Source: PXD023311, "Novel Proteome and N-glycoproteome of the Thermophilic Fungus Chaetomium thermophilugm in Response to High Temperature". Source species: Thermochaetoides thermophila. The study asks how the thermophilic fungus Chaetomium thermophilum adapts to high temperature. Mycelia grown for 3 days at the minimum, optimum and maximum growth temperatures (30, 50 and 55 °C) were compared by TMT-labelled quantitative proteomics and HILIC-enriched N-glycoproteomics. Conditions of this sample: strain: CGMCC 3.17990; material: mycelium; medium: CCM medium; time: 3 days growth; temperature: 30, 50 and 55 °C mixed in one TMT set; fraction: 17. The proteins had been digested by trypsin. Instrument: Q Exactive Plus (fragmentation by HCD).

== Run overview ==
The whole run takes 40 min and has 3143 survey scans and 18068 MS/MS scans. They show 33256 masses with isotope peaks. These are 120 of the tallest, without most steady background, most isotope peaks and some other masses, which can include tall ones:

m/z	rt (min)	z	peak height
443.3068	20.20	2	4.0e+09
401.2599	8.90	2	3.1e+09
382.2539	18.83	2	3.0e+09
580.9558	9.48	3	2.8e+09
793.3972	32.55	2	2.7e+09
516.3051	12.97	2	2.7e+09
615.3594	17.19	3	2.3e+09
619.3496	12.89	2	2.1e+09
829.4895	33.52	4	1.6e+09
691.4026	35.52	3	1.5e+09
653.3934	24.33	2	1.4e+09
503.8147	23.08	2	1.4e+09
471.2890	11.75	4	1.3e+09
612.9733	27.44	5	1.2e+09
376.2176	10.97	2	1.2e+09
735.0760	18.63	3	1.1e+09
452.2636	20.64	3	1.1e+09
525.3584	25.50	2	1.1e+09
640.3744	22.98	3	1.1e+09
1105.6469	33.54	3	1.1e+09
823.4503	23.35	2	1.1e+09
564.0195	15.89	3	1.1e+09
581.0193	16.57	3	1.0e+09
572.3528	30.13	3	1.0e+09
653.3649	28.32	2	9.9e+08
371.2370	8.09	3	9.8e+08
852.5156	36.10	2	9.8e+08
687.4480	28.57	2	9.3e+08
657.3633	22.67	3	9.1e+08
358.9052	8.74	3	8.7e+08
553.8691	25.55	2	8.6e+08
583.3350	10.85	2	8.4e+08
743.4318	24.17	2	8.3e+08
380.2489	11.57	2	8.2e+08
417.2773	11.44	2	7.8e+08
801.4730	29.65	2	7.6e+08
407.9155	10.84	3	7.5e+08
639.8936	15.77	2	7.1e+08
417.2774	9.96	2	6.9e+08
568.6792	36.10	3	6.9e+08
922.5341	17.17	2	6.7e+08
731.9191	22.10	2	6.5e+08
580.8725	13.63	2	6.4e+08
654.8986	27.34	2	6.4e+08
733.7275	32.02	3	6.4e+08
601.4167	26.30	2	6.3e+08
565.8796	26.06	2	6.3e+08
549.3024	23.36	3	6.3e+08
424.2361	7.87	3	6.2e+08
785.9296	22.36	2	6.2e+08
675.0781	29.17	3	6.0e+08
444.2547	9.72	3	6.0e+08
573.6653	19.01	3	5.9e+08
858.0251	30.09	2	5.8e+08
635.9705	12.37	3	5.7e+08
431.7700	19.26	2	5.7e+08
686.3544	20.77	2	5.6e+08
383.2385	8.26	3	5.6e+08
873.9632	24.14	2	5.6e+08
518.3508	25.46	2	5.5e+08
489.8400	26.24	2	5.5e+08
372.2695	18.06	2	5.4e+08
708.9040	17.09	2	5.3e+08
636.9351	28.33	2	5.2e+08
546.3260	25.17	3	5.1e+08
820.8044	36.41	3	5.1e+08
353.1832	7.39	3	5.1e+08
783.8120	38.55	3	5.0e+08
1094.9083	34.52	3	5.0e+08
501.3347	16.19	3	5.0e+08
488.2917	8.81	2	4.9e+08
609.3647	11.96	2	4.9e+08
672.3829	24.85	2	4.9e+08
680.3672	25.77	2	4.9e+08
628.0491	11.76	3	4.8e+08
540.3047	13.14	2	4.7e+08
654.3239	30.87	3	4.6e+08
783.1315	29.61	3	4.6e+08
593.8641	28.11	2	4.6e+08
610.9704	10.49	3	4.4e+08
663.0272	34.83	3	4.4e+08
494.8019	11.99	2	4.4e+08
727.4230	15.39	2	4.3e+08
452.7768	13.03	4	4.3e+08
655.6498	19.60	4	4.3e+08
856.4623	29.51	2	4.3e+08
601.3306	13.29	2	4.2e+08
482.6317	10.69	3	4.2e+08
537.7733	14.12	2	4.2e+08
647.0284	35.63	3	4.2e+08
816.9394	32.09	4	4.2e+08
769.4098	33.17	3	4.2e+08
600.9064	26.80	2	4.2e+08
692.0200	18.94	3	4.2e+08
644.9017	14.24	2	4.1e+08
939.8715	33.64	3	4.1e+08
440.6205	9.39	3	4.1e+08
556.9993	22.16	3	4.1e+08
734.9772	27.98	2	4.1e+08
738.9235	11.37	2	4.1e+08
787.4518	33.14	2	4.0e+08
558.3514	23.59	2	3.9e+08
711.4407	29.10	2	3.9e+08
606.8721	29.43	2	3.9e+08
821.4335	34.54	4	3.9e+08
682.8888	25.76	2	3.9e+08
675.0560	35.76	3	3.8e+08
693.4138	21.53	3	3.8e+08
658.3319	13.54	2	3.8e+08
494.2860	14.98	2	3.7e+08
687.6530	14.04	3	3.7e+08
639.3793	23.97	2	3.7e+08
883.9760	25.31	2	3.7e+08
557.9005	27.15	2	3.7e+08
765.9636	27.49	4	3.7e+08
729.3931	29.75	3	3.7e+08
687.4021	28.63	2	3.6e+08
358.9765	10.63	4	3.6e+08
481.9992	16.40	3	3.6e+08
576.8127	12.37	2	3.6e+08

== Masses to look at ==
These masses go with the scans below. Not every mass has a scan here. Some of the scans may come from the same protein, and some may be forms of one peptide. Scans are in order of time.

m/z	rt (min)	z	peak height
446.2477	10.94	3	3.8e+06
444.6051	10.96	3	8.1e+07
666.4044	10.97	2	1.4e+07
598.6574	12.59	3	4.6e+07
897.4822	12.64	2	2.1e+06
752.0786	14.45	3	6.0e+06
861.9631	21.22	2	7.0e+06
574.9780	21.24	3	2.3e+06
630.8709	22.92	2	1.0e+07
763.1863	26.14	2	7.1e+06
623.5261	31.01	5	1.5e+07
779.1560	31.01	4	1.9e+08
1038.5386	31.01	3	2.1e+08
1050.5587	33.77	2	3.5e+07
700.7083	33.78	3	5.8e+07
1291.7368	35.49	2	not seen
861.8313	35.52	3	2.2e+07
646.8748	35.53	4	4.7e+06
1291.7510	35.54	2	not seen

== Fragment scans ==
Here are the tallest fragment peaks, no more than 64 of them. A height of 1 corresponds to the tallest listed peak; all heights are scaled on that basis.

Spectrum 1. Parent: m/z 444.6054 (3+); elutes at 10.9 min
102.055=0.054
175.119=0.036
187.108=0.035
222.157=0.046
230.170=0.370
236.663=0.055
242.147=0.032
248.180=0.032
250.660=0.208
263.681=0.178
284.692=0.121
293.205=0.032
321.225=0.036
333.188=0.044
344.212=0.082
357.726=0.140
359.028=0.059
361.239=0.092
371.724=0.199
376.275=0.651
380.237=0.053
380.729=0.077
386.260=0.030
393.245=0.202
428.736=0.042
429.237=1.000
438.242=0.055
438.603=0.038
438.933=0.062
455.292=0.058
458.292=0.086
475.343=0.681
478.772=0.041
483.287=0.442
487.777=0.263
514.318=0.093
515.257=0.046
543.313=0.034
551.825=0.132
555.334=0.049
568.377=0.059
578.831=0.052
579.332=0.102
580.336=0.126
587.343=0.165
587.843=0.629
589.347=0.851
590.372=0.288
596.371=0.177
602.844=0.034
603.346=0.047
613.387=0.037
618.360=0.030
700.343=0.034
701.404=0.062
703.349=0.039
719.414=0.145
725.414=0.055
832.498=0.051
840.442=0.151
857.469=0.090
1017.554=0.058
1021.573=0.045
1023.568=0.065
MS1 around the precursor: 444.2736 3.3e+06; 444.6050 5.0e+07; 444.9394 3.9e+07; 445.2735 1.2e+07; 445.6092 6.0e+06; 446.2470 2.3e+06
Possible sequences: {"[TMT6plex]-NRIEDVK[TMT6plex]": "99%"}
Protein: ATP synthase subunit 4 (CTHT_0003360, G0RZL3, Chaetomium thermophilum)
Peak identities: 102.055 -> imm(E); 230.170 -> intact tag; 242.147 -> b2-NH3²⁺; 250.660 -> b2²⁺; 344.212 -> b1; 371.724 -> b4²⁺; 376.275 -> y1; 429.237 -> b5²⁺; 438.603 -> parent-H2O³⁺; 438.933 -> parent-NH3³⁺; 475.343 -> y2; 478.772 -> b6²⁺; 483.287 -> b2-NH3; 590.372 -> y3; 596.371 -> b3-NH3; 701.404 -> y4-H2O; 719.414 -> y4; 725.414 -> b4-NH3; 832.498 -> y5; 840.442 -> b5-NH3; 857.469 -> b5

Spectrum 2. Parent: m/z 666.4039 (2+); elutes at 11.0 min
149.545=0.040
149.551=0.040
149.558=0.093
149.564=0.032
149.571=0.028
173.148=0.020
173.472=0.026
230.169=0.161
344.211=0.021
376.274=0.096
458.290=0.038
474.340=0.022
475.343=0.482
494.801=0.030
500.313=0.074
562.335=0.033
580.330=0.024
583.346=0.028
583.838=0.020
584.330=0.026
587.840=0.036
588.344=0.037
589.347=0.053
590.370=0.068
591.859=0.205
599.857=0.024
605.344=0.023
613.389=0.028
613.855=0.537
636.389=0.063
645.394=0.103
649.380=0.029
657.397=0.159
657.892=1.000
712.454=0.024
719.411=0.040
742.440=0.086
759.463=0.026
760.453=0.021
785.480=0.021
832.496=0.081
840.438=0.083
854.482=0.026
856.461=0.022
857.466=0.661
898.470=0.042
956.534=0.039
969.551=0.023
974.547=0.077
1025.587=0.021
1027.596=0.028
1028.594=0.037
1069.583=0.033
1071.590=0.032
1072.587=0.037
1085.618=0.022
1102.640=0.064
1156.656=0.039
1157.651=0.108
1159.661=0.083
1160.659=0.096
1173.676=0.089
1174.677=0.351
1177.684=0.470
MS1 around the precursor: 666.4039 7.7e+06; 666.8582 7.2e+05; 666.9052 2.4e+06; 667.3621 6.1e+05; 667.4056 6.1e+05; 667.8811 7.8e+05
The same neutral mass as scan 1, at another charge and at about the same time. The peaks in common include that scan's b1, b5, y1, y2, y3, y4 and y5.
Possible sequences: {"[TMT6plex]-NRIEDVK[TMT6plex]": "99%"}
Protein: ATP synthase subunit 4 (CTHT_0003360, G0RZL3, Chaetomium thermophilum)
Peak identities: 230.169 -> intact tag; 344.211 -> b1; 376.274 -> y1; 475.343 -> y2; 494.801 -> y6²⁺; 500.313 -> b2; 590.370 -> y3; 657.397 -> parent-H2O²⁺; 657.892 -> parent-NH3²⁺; 719.411 -> y4; 742.440 -> b4; 832.496 -> y5; 840.438 -> b5-NH3; 857.466 -> b5; 956.534 -> b6

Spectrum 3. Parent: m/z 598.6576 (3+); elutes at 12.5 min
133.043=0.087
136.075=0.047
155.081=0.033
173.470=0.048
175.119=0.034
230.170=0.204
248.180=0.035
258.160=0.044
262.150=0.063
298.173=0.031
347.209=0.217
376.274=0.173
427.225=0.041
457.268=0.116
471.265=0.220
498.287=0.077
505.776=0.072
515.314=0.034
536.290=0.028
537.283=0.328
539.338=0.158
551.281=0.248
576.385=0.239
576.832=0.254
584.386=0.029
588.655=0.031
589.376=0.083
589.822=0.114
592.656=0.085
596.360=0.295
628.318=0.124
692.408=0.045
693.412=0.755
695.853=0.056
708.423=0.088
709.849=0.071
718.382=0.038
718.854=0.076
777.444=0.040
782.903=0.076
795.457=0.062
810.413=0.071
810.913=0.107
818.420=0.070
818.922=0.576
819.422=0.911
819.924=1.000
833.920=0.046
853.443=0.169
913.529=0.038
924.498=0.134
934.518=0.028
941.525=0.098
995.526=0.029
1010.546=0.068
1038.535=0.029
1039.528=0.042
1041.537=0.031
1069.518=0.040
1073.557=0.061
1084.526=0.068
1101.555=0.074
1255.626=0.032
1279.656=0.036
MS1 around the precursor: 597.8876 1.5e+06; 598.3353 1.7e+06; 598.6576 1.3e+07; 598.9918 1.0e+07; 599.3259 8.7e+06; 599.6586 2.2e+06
Possible sequences: {"[TMT6plex]-ERPLSEC[Carbamidomethyl]PGYK[TMT6plex]": "99%"}
Protein: Probable alpha/beta-glucosidase agdC (CTHT_0050770, G0SD45, Chaetomium thermophilum)
Peak identities: 133.043 -> imm(C(cam)); 136.075 -> imm(Y); 230.170 -> intact tag; 258.160 -> b2²⁺; 298.173 -> b3-NH3²⁺; 347.209 -> y4²⁺; 376.274 -> y1; 427.225 -> y5²⁺; 471.265 -> b6²⁺; 498.287 -> b2-NH3; 515.314 -> b2; 539.338 -> y2; 551.281 -> b7²⁺; 592.656 -> parent-H2O³⁺; 596.360 -> y3; 628.318 -> b9²⁺; 693.412 -> y4; 708.423 -> b4-NH3; 709.849 -> b10²⁺; 718.382 -> y10²⁺; 795.457 -> b5-NH3; 853.443 -> y5; 913.529 -> a6; 924.498 -> b6-NH3; 941.525 -> b6; 1069.518 -> y7; 1073.557 -> a7; 1084.526 -> b7-NH3; 1101.555 -> b7; 1255.626 -> b9; 1279.656 -> y9

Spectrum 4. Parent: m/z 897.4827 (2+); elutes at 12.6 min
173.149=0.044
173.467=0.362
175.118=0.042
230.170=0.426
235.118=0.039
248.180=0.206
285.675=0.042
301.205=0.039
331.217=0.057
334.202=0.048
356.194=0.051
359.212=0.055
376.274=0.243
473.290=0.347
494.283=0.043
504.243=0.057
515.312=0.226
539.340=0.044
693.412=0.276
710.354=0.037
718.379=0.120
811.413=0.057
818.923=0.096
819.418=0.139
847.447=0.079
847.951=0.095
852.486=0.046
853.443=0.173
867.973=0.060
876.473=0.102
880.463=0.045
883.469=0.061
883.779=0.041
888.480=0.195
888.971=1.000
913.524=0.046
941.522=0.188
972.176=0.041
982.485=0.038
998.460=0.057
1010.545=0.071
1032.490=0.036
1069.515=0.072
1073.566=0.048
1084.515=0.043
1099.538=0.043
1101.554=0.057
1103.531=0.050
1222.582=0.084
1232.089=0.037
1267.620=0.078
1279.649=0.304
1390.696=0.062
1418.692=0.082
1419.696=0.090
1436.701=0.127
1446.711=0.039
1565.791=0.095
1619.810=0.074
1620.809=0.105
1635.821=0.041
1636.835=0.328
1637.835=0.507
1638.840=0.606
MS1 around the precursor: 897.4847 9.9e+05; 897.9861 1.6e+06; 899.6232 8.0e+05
The same neutral mass as scan 3, in a different charge state and at about the same time. Recurring here: scan 3's b7, y1, y2, y4, y5, y7, y9 and y10²⁺.
Possible sequences: {"[TMT6plex]-ERPLSEC[Carbamidomethyl]PGYK[TMT6plex]": "99%"}
Protein: Probable alpha/beta-glucosidase agdC (CTHT_0050770, G0SD45, Chaetomium thermophilum)
Peak identities: 230.170 -> intact tag; 331.217 -> a1; 359.212 -> b1; 376.274 -> y1; 515.312 -> b2; 539.340 -> y2; 693.412 -> y4; 718.379 -> y10²⁺; 853.443 -> y5; 888.480 -> parent-H2O²⁺; 888.971 -> parent-NH3²⁺; 913.524 -> a6; 941.522 -> b6; 982.485 -> y6; 1069.515 -> y7; 1073.566 -> a7; 1101.554 -> b7; 1279.649 -> y9; 1390.696 -> a10; 1418.692 -> b10; 1419.696 -> b10 M+1

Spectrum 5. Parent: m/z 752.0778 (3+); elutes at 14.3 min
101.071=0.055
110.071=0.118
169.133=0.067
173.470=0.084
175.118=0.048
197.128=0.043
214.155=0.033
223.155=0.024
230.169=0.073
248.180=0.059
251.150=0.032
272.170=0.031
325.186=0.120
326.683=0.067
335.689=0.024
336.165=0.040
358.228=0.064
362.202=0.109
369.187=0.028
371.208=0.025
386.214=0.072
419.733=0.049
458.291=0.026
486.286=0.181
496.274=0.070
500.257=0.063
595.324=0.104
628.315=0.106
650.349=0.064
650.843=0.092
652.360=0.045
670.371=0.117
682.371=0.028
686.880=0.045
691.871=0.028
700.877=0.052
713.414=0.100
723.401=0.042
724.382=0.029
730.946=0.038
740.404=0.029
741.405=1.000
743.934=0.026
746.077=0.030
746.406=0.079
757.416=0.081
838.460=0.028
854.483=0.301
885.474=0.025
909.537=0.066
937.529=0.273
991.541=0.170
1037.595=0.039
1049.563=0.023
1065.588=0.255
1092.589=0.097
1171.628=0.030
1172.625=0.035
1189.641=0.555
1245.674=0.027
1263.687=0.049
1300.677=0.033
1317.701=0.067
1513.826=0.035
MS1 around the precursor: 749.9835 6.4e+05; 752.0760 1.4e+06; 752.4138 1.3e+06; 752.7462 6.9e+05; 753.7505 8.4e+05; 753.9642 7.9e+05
Possible sequences: {"[TMT6plex]-QQPSAPVQPTHILQNPNR": "99%"}
Protein: mRNA decay factor PAT1 domain-containing protein (CTHT_0037140, G0S7Q2, Chaetomium thermophilum)
Peak identities: 101.071 -> imm(Q); 110.071 -> imm(H); 169.133 -> PV-CO internal; 175.118 -> y1; 197.128 -> PV internal; 223.155 -> HI-CO internal; 230.169 -> intact tag; 251.150 -> HI internal; 325.186 -> PVQ internal; 336.165 -> PTH internal; 358.228 -> b1; 369.187 -> y3-NH3; 386.214 -> y3; 458.291 -> a2; 486.286 -> b2; 496.274 -> y8²⁺; 500.257 -> y4; 595.324 -> y10²⁺; 628.315 -> y5; 650.349 -> y11-H2O²⁺; 650.843 -> y11-NH3²⁺; 652.360 -> b4-H2O; 670.371 -> b4; 691.871 -> b11-H2O²⁺; 700.877 -> b11²⁺; 713.414 -> a5; 723.401 -> b5-H2O; 724.382 -> b5-NH3; 741.405 -> b5; 746.077 -> parent-H2O³⁺; 746.406 -> parent-NH3³⁺; 757.416 -> b12²⁺; 838.460 -> b6; 854.483 -> y7; 909.537 -> a7; 937.529 -> b7; 991.541 -> y8; 1037.595 -> a8; 1065.588 -> b8; 1092.589 -> y9; 1171.628 -> y10-H2O; 1172.625 -> y10-NH3; 1189.641 -> y10; 1245.674 -> b10-H2O; 1263.687 -> b10; 1300.677 -> y11-NH3; 1317.701 -> y11; 1513.826 -> b12

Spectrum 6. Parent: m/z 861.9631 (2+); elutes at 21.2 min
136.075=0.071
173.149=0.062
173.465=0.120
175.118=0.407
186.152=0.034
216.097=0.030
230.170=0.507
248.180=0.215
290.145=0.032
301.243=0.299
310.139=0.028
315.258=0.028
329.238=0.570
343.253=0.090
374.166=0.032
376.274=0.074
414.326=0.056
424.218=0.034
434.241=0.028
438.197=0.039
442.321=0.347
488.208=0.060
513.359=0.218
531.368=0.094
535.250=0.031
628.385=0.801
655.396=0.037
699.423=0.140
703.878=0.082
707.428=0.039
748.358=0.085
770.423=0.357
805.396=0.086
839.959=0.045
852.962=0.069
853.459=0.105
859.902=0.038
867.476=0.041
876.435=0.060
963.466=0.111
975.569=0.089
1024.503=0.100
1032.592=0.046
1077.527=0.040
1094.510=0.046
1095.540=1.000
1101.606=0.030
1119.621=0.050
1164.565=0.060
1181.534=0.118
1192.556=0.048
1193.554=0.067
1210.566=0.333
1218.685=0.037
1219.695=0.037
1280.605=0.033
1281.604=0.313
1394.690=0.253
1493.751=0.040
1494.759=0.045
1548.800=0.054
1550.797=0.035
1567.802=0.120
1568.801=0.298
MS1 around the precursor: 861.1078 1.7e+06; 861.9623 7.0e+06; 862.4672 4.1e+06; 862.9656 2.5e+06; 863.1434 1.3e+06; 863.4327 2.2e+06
Possible sequences: {"[TMT6plex]-VIAN[Deamidated]AYIGSVNTDR": "99%"}
Protein: Peptide hydrolase (CTHT_0046490, G0S9N1, Chaetomium thermophilum)
Peak identities: 136.075 -> imm(Y); 175.118 -> y1; 216.097 -> NT internal; 230.170 -> intact tag; 290.145 -> y2; 301.243 -> a1; 329.238 -> b1; 374.166 -> y3-NH3; 414.326 -> a2; 442.321 -> b2; 488.208 -> y4-NH3; 513.359 -> b3; 628.385 -> b4; 699.423 -> b5; 748.358 -> y7; 852.962 -> parent-H2O²⁺; 853.459 -> parent-H2O²⁺ M+1; 975.569 -> b7; 1024.503 -> y9; 1032.592 -> b8; 1077.527 -> y10-H2O; 1095.540 -> y10; 1101.606 -> b9-H2O; 1119.621 -> b9; 1192.556 -> y11-H2O; 1193.554 -> y11-H2O M+1; 1210.566 -> y11; 1218.685 -> b10; 1219.695 -> b10 M+1; 1281.604 -> y12; 1394.690 -> y13; 1548.800 -> b13

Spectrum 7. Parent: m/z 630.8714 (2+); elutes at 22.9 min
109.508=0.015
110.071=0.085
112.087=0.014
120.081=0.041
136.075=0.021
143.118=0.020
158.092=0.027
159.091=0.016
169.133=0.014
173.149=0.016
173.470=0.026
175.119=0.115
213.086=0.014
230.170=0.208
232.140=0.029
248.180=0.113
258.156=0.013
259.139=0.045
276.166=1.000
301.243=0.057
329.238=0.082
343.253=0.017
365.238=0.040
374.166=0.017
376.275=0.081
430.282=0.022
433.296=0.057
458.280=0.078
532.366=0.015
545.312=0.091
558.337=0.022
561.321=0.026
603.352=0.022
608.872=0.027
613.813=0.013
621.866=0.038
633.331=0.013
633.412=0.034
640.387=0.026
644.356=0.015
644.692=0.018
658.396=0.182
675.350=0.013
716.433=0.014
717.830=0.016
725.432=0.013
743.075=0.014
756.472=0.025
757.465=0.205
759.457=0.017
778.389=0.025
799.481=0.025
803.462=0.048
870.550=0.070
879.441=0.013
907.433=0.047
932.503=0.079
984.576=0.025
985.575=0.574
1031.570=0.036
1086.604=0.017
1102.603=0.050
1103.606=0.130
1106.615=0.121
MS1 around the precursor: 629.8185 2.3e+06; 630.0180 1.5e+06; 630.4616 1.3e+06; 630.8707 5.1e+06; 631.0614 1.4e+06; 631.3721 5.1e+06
Possible sequences: {"[TMT6plex]-VESIVLDTR": "99%"}
Protein: Complex subunit mu-like protein (CTHT_0045100, G0S9A2, Chaetomium thermophilum)
Peak identities: 112.087 -> imm(R-NH3); 158.092 -> y1-NH3; 175.119 -> y1; 230.170 -> intact tag; 258.156 -> y2-H2O; 259.139 -> y2-NH3; 276.166 -> y2; 301.243 -> a1; 329.238 -> b1; 374.166 -> y3-NH3; 430.282 -> a2; 458.280 -> b2; 545.312 -> b3; 621.866 -> parent-H2O²⁺; 640.387 -> b4-H2O; 658.396 -> b4; 716.433 -> y6; 757.465 -> b5; 803.462 -> y7; 870.550 -> b6; 932.503 -> y8; 985.575 -> b7

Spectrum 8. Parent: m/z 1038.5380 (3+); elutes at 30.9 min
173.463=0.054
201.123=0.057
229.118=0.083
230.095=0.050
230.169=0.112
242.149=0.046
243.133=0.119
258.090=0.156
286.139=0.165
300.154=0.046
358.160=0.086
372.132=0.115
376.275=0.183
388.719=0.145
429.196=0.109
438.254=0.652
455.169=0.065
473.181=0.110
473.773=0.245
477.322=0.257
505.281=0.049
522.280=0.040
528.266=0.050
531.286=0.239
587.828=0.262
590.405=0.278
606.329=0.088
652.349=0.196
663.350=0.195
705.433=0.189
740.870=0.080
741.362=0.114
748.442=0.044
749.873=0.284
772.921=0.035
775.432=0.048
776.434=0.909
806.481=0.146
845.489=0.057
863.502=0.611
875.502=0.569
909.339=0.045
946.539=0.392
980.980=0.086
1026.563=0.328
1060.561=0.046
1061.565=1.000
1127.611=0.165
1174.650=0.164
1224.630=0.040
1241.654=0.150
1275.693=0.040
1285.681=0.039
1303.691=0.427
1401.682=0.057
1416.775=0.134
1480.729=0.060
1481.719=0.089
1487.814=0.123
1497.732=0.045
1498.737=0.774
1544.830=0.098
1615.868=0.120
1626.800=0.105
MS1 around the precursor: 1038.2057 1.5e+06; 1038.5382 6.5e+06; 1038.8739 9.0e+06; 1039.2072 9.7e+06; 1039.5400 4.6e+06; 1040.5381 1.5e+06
Possible sequences: {"[TMT6plex]-STSTGLVADLELAGAPC[Carbamidomethyl]NTYGTDITK[TMT6plex]": "99%"}
Protein: Probable alpha/beta-glucosidase agdC (CTHT_0050770, G0SD45, Chaetomium thermophilum)
Peak identities: 201.123 -> DL-CO internal; 229.118 -> DL internal; 230.095 -> PC[Carbamidomethyl]-CO internal; 230.169 -> intact tag; 242.149 -> LAG internal; 243.133 -> LE internal; 258.090 -> PC[Carbamidomethyl] internal; 286.139 -> VAD internal; 300.154 -> ADL internal; 358.160 -> DLE internal; 372.132 -> PC[Carbamidomethyl]N internal; 376.275 -> y1; 429.196 -> ADLE internal; 473.181 -> PC[Carbamidomethyl]NT internal; 477.322 -> y2; 505.281 -> b3; 590.405 -> y3; 606.329 -> b4; 663.350 -> b5; 705.433 -> y4; 740.870 -> y11-H2O²⁺; 741.362 -> y11-NH3²⁺; 748.442 -> a6; 749.873 -> y11²⁺; 776.434 -> b6; 806.481 -> y5; 845.489 -> y6-H2O; 863.502 -> y6; 875.502 -> b7; 946.539 -> b8; 1026.563 -> y7; 1061.565 -> b9; 1127.611 -> y8; 1174.650 -> b10; 1224.630 -> y9-NH3; 1241.654 -> y9; 1275.693 -> a11; 1285.681 -> b11-H2O; 1303.691 -> b11; 1401.682 -> y10; 1416.775 -> b12; 1480.729 -> y11-H2O; 1481.719 -> y11-NH3; 1487.814 -> b13; 1498.737 -> y11; 1544.830 -> b14; 1615.868 -> b15; 1626.800 -> y13

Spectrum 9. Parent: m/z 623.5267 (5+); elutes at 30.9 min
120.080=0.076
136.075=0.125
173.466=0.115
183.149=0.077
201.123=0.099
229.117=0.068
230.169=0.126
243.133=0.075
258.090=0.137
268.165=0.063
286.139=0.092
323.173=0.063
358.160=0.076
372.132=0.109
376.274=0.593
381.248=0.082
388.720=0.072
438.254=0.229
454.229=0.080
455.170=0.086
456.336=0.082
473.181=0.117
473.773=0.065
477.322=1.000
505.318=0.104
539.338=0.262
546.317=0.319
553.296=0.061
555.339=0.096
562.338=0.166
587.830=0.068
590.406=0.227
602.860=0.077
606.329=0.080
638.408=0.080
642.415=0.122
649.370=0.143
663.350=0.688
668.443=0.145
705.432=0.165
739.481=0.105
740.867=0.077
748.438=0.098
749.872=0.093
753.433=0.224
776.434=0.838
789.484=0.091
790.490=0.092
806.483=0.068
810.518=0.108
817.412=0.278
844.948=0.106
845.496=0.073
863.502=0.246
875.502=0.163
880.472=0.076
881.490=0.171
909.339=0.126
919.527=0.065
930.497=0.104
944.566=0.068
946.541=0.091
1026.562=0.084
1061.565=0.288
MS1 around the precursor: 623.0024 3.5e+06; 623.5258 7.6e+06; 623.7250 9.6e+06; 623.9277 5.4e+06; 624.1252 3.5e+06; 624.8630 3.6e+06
The same neutral mass as scan 8, in a different charge state and at about the same time. Shared peaks include scan 8's y1, y2, y3, y4, y5, y6, y7 and y11²⁺.
Possible sequences: {"[TMT6plex]-STSTGLVADLELAGAPC[Carbamidomethyl]NTYGTDITK[TMT6plex]": "99%"}
Protein: Probable alpha/beta-glucosidase agdC (CTHT_0050770, G0SD45, Chaetomium thermophilum)
Peak identities: 136.075 -> imm(Y); 201.123 -> DL-CO internal; 229.117 -> DL internal; 230.169 -> intact tag; 243.133 -> LE internal; 258.090 -> PC[Carbamidomethyl] internal; 286.139 -> VAD internal; 358.160 -> DLE internal; 372.132 -> PC[Carbamidomethyl]N internal; 376.274 -> y1; 473.181 -> PC[Carbamidomethyl]NT internal; 477.322 -> y2; 590.406 -> y3; 606.329 -> b4; 663.350 -> b5; 705.432 -> y4; 740.867 -> y11-H2O²⁺; 748.438 -> a6; 749.872 -> y11²⁺; 776.434 -> b6; 806.483 -> y5; 845.496 -> y6-H2O; 863.502 -> y6; 875.502 -> b7; 946.541 -> b8; 1026.562 -> y7; 1061.565 -> b9

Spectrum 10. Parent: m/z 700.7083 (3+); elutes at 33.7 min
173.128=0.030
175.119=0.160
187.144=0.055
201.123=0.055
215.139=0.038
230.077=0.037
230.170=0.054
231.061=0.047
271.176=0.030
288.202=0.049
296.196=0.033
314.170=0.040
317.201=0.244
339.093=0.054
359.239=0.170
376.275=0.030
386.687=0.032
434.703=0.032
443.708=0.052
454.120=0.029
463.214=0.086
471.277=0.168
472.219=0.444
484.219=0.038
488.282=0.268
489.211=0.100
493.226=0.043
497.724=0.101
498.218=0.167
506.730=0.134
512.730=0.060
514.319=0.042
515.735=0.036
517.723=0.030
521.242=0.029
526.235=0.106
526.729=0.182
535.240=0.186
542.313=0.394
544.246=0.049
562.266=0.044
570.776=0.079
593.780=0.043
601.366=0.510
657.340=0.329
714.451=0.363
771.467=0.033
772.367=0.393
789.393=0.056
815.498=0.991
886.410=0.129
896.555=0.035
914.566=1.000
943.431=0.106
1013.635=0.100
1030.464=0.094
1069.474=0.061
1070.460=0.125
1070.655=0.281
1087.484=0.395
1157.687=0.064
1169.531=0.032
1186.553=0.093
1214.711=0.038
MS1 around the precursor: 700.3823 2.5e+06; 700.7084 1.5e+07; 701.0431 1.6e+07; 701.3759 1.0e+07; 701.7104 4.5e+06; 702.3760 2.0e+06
Possible sequences: {"[TMT6plex]-SPGADDNGSGVVTILEALR": "99%"}
Protein: Peptide hydrolase (CTHT_0046490, G0S9N1, Chaetomium thermophilum)
Peak identities: 173.128 -> VT-CO internal; 175.119 -> y1; 187.144 -> TI-CO internal; 201.123 -> VT internal; 215.139 -> TI internal; 230.077 -> DN internal; 230.170 -> intact tag; 231.061 -> DD internal; 271.176 -> y2-NH3; 288.202 -> y2; 314.170 -> LEA internal; 317.201 -> b1; 359.239 -> y3; 471.277 -> b3; 488.282 -> y4; 514.319 -> a4; 542.313 -> b4; 601.366 -> y5; 657.340 -> b5; 714.451 -> y6; 772.367 -> b6; 815.498 -> y7; 886.410 -> b7; 896.555 -> y8-H2O; 914.566 -> y8; 943.431 -> b8; 1013.635 -> y9; 1030.464 -> b9; 1069.474 -> b10-H2O; 1070.460 -> b10-NH3; 1070.655 -> y10; 1087.484 -> b10; 1157.687 -> y11; 1169.531 -> b11-NH3; 1186.553 -> b11; 1214.711 -> y12

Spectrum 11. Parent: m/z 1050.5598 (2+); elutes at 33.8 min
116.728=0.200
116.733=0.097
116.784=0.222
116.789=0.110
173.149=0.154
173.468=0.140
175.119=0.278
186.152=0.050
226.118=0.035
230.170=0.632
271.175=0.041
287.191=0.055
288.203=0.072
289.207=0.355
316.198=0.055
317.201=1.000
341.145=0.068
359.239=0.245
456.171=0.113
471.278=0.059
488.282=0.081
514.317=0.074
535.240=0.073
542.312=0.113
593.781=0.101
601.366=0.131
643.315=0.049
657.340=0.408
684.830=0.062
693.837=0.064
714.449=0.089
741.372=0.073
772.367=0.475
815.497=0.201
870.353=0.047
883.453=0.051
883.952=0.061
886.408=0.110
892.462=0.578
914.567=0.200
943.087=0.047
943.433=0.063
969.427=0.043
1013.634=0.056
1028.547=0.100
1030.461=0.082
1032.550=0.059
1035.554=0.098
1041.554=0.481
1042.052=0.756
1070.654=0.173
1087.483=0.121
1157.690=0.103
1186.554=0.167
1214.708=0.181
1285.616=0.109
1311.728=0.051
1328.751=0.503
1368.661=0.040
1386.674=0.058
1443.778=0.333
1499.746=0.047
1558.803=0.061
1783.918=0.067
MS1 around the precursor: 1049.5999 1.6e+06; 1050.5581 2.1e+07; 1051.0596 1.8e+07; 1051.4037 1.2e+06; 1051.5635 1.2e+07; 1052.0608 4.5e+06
The same neutral mass as scan 10, in a different charge state and at about the same time. Shared peaks include scan 10's y5, y6, y7, y8, y9, y10, y11 and y12.
Possible sequences: {"[TMT6plex]-SPGADDNGSGVVTILEALR": "99%"}
Protein: Peptide hydrolase (CTHT_0046490, G0S9N1, Chaetomium thermophilum)
Peak identities: 175.119 -> y1; 226.118 -> PGA internal; 230.170 -> intact tag; 271.175 -> y2-NH3; 288.203 -> y2; 289.207 -> a1; 317.201 -> b1; 341.145 -> PGAD internal; 359.239 -> y3; 456.171 -> PGADD internal; 471.278 -> b3; 488.282 -> y4; 514.317 -> a4; 542.312 -> b4; 601.366 -> y5; 657.340 -> b5; 714.449 -> y6; 772.367 -> b6; 815.497 -> y7; 883.453 -> y18-H2O²⁺; 883.952 -> y18-NH3²⁺; 886.408 -> b7; 892.462 -> y18²⁺; 914.567 -> y8; 943.433 -> b8; 1013.634 -> y9; 1030.461 -> b9; 1041.554 -> parent-H2O²⁺; 1042.052 -> parent-NH3²⁺; 1070.654 -> y10; 1087.483 -> b10; 1157.690 -> y11; 1186.554 -> b11; 1214.708 -> y12; 1285.616 -> b12; 1311.728 -> y13-NH3; 1328.751 -> y13; 1368.661 -> b13-H2O; 1386.674 -> b13; 1443.778 -> y14; 1499.746 -> b14; 1558.803 -> y15; 1783.918 -> y18

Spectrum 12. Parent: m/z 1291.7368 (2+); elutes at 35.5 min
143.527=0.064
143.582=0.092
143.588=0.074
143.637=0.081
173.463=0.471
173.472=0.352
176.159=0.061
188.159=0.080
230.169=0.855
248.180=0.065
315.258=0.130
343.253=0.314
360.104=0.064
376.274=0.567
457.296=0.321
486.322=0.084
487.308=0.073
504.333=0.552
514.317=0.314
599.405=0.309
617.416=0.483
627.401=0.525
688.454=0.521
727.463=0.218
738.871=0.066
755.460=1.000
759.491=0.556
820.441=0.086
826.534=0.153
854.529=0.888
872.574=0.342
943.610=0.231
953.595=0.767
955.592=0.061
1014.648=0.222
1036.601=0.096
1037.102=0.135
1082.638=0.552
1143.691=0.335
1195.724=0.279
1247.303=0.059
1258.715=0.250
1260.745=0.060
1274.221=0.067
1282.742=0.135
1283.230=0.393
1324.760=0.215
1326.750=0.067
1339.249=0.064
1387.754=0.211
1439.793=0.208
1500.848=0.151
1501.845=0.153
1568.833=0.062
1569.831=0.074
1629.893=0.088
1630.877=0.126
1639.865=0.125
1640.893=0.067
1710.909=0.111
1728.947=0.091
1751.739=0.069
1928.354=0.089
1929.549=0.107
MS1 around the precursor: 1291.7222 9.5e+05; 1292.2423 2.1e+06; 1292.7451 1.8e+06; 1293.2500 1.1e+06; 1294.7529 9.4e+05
Possible sequences: {"[TMT6plex]-LNGLQVVELEDEAALAALQK[TMT6plex]": "99%"}
Protein: Putative pyridoxal phosphate binding protein (CTHT_0003130, G0RZJ0, Chaetomium thermophilum)
Peak identities: 230.169 -> intact tag; 315.258 -> a1; 343.253 -> b1; 376.274 -> y1; 457.296 -> b2; 486.322 -> a3; 487.308 -> y2-NH3; 504.333 -> y2; 514.317 -> b3; 599.405 -> y3-H2O; 617.416 -> y3; 627.401 -> b4; 688.454 -> y4; 727.463 -> a5; 755.460 -> b5; 759.491 -> y5; 826.534 -> a6; 854.529 -> b6; 872.574 -> y6; 943.610 -> y7; 953.595 -> b7; 1014.648 -> y8; 1082.638 -> b8; 1143.691 -> y9; 1195.724 -> b9; 1258.715 -> y10; 1282.742 -> parent-H2O²⁺; 1283.230 -> parent-NH3²⁺; 1324.760 -> b10; 1387.754 -> y11; 1439.793 -> b11; 1500.848 -> y12; 1501.845 -> y12 M+1; 1568.833 -> b12; 1569.831 -> b12 M+1; 1629.893 -> y13; 1639.865 -> b13; 1710.909 -> b14; 1728.947 -> y14

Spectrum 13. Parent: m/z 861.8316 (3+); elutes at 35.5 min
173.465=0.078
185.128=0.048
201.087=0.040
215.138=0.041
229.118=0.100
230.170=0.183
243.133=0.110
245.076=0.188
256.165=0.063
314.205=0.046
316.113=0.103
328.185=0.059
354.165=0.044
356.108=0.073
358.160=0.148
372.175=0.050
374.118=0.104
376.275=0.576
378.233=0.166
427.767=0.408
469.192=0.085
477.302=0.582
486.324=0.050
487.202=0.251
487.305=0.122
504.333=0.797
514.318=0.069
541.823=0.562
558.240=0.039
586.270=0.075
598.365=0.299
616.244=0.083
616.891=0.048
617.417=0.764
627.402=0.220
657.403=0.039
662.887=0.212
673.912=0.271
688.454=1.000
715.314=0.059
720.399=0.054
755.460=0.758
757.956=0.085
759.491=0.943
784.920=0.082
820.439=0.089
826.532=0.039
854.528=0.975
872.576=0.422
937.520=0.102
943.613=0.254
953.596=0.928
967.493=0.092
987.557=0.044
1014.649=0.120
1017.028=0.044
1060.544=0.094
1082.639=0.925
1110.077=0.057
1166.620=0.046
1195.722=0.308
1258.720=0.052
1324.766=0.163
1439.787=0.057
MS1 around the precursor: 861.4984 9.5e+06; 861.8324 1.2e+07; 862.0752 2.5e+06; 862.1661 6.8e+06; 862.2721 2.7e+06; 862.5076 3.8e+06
Possible sequences: {"[TMT6plex]-LNGLQVVELEDEAALAALQK[TMT6plex] at M+1": "99%"}
Protein: Putative pyridoxal phosphate binding protein (CTHT_0003130, G0RZJ0, Chaetomium thermophilum)
Peak identities: 185.128 -> AL internal; 201.087 -> EA internal; 215.138 -> EL-CO internal; 229.118 -> VE internal; 230.170 -> intact tag; 243.133 -> EL internal; 245.076 -> ED internal; 256.165 -> AAL internal; 316.113 -> DEA internal; 328.185 -> VVE internal; 354.165 -> ELE-H2O internal; 356.108 -> EDE-H2O internal; 358.160 -> LED internal; 372.175 -> ELE internal; 374.118 -> EDE internal; 376.275 -> y1; 486.324 -> a3; 487.202 -> ELED internal; 487.305 -> y2-NH3; 504.333 -> y2; 514.318 -> b3; 617.417 -> y3; 627.402 -> b4; 688.454 -> y4; 755.460 -> b5; 759.491 -> y5; 826.532 -> a6; 854.528 -> b6; 872.576 -> y6; 943.613 -> y7; 953.596 -> b7; 1014.649 -> y8; 1082.639 -> b8; 1195.722 -> b9; 1258.720 -> y10; 1324.766 -> b10; 1439.787 -> b11

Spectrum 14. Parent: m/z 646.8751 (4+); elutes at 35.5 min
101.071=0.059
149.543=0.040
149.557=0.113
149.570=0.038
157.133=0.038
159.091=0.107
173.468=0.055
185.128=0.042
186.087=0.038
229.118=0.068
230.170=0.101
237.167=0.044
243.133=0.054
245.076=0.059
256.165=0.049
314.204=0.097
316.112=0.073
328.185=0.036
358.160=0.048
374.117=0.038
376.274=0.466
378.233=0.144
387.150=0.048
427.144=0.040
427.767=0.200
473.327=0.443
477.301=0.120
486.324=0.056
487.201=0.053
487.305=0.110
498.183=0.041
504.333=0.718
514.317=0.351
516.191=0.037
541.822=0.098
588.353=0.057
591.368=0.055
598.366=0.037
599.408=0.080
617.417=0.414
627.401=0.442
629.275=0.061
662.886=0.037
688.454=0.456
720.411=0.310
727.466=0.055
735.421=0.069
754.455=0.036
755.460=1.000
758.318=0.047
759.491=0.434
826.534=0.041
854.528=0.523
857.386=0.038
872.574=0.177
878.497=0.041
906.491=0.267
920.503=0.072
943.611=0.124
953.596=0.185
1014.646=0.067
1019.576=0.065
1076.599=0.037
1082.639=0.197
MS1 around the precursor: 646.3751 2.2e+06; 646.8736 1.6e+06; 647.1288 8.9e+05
Possible sequences: {"[TMT6plex]-LNGLQVVELEDEAALAALQK[TMT6plex] at M+2": "99%"}
Protein: Putative pyridoxal phosphate binding protein (CTHT_0003130, G0RZJ0, Chaetomium thermophilum)
Peak identities: 101.071 -> imm(Q); 157.133 -> AL-CO internal; 185.128 -> AL internal; 229.118 -> VE internal; 230.170 -> intact tag; 243.133 -> EL internal; 245.076 -> ED internal; 256.165 -> AAL internal; 316.112 -> DEA internal; 328.185 -> VVE internal; 358.160 -> LED internal; 374.117 -> EDE internal; 376.274 -> y1; 387.150 -> DEAA internal; 486.324 -> a3; 487.201 -> ELED internal; 487.305 -> y2-NH3; 504.333 -> y2; 514.317 -> b3; 599.408 -> y3-H2O; 617.417 -> y3; 627.401 -> b4; 688.454 -> y4; 727.466 -> a5; 755.460 -> b5; 759.491 -> y5; 826.534 -> a6; 854.528 -> b6; 872.574 -> y6; 943.611 -> y7; 953.596 -> b7; 1014.646 -> y8; 1082.639 -> b8

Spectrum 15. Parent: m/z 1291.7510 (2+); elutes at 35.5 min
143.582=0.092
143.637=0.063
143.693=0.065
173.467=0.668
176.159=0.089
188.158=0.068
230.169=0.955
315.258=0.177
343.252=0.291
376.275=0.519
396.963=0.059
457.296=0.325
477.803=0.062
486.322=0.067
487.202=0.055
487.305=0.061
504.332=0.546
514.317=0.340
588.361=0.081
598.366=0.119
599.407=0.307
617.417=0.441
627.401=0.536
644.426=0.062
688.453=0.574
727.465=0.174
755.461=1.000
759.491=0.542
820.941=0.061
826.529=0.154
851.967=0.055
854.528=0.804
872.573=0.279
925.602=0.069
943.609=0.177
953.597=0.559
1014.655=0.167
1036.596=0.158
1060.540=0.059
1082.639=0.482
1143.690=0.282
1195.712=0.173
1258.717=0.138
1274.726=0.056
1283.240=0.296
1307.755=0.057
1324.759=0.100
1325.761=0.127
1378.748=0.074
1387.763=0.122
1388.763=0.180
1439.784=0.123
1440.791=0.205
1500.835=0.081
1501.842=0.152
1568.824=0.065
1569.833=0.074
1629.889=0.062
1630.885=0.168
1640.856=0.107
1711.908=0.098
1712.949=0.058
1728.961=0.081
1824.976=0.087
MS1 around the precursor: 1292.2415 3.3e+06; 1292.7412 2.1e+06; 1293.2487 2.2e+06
The same precursor as scan 12 and at about the same time. Recurring here: that scan's y7, y8, y9, y10, y11, y12, y13 and y14.
Possible sequences: {"[TMT6plex]-LNGLQVVELEDEAALAALQK[TMT6plex]": "90%"}
Protein: Putative pyridoxal phosphate binding protein (CTHT_0003130, G0RZJ0, Chaetomium thermophilum)
Peak identities: 230.169 -> intact tag; 315.258 -> a1; 343.252 -> b1; 376.275 -> y1; 457.296 -> b2; 486.322 -> a3; 487.202 -> ELED internal; 487.305 -> y2-NH3; 504.332 -> y2; 514.317 -> b3; 599.407 -> y3-H2O; 617.417 -> y3; 627.401 -> b4; 688.453 -> y4; 727.465 -> a5; 755.461 -> b5; 759.491 -> y5; 826.529 -> a6; 854.528 -> b6; 872.573 -> y6; 925.602 -> a7; 943.609 -> y7; 953.597 -> b7; 1014.655 -> y8; 1082.639 -> b8; 1143.690 -> y9; 1195.712 -> b9; 1258.717 -> y10; 1283.240 -> parent-NH3²⁺; 1324.759 -> b10; 1325.761 -> b10 M+1; 1387.763 -> y11; 1388.763 -> y11 M+1; 1439.784 -> b11; 1440.791 -> b11 M+1; 1500.835 -> y12; 1568.824 -> b12; 1569.833 -> b12 M+1; 1629.889 -> y13; 1728.961 -> y14

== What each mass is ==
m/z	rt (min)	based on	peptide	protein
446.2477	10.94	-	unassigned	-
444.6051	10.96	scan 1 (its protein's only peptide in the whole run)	[TMT6plex]-NRIEDVK[TMT6plex]	ATP synthase subunit 4 (G0RZL3) (rests on one peptide)
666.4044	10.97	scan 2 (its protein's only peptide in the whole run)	[TMT6plex]-NRIEDVK[TMT6plex]	ATP synthase subunit 4 (G0RZL3) (rests on one peptide)
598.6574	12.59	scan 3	[TMT6plex]-ERPLSEC[Carbamidomethyl]PGYK[TMT6plex]	Probable alpha/beta-glucosidase agdC (G0SD45)
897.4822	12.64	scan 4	[TMT6plex]-ERPLSEC[Carbamidomethyl]PGYK[TMT6plex]	Probable alpha/beta-glucosidase agdC (G0SD45)
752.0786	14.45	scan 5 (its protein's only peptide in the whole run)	[TMT6plex]-QQPSAPVQPTHILQNPNR	mRNA decay factor PAT1 domain-containing protein (G0S7Q2) (rests on one peptide)
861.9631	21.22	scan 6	[TMT6plex]-VIAN[Deamidated]AYIGSVNTDR	Peptide hydrolase (G0S9N1)
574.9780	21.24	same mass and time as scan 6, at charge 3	[TMT6plex]-VIAN[Deamidated]AYIGSVNTDR	Peptide hydrolase (G0S9N1)
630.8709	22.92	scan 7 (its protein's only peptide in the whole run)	[TMT6plex]-VESIVLDTR	Complex subunit mu-like protein (G0S9A2) (rests on one peptide)
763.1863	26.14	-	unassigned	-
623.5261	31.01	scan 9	[TMT6plex]-STSTGLVADLELAGAPC[Carbamidomethyl]NTYGTDITK[TMT6plex]	Probable alpha/beta-glucosidase agdC (G0SD45)
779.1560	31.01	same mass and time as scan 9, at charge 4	[TMT6plex]-STSTGLVADLELAGAPC[Carbamidomethyl]NTYGTDITK[TMT6plex]	Probable alpha/beta-glucosidase agdC (G0SD45)
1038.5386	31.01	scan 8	[TMT6plex]-STSTGLVADLELAGAPC[Carbamidomethyl]NTYGTDITK[TMT6plex]	Probable alpha/beta-glucosidase agdC (G0SD45)
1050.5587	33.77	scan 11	[TMT6plex]-SPGADDNGSGVVTILEALR	Peptide hydrolase (G0S9N1)
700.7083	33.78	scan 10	[TMT6plex]-SPGADDNGSGVVTILEALR	Peptide hydrolase (G0S9N1)
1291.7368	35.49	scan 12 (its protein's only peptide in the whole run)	[TMT6plex]-LNGLQVVELEDEAALAALQK[TMT6plex]	Putative pyridoxal phosphate binding protein (G0RZJ0) (rests on one peptide)
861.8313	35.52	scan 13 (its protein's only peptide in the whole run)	[TMT6plex]-LNGLQVVELEDEAALAALQK[TMT6plex] at M+1	Putative pyridoxal phosphate binding protein (G0RZJ0) (rests on one peptide)
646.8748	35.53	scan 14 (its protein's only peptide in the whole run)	[TMT6plex]-LNGLQVVELEDEAALAALQK[TMT6plex] at M+2	Putative pyridoxal phosphate binding protein (G0RZJ0) (rests on one peptide)
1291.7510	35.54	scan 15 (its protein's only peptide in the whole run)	[TMT6plex]-LNGLQVVELEDEAALAALQK[TMT6plex]	Putative pyridoxal phosphate binding protein (G0RZJ0) (rests on one peptide)

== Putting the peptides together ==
- Scans 3, 4, 8 and 9: 2 peptides of Probable alpha/beta-glucosidase agdC (CTHT_0050770, G0SD45, Chaetomium thermophilum). These scans cover residues 34-44 and 50-75 of its 926 residues.
- Scans 6, 10 and 11: 2 peptides of Peptide hydrolase (CTHT_0046490, G0S9N1, Chaetomium thermophilum). These scans cover residues 202-220 and 296-309 of its 374 residues.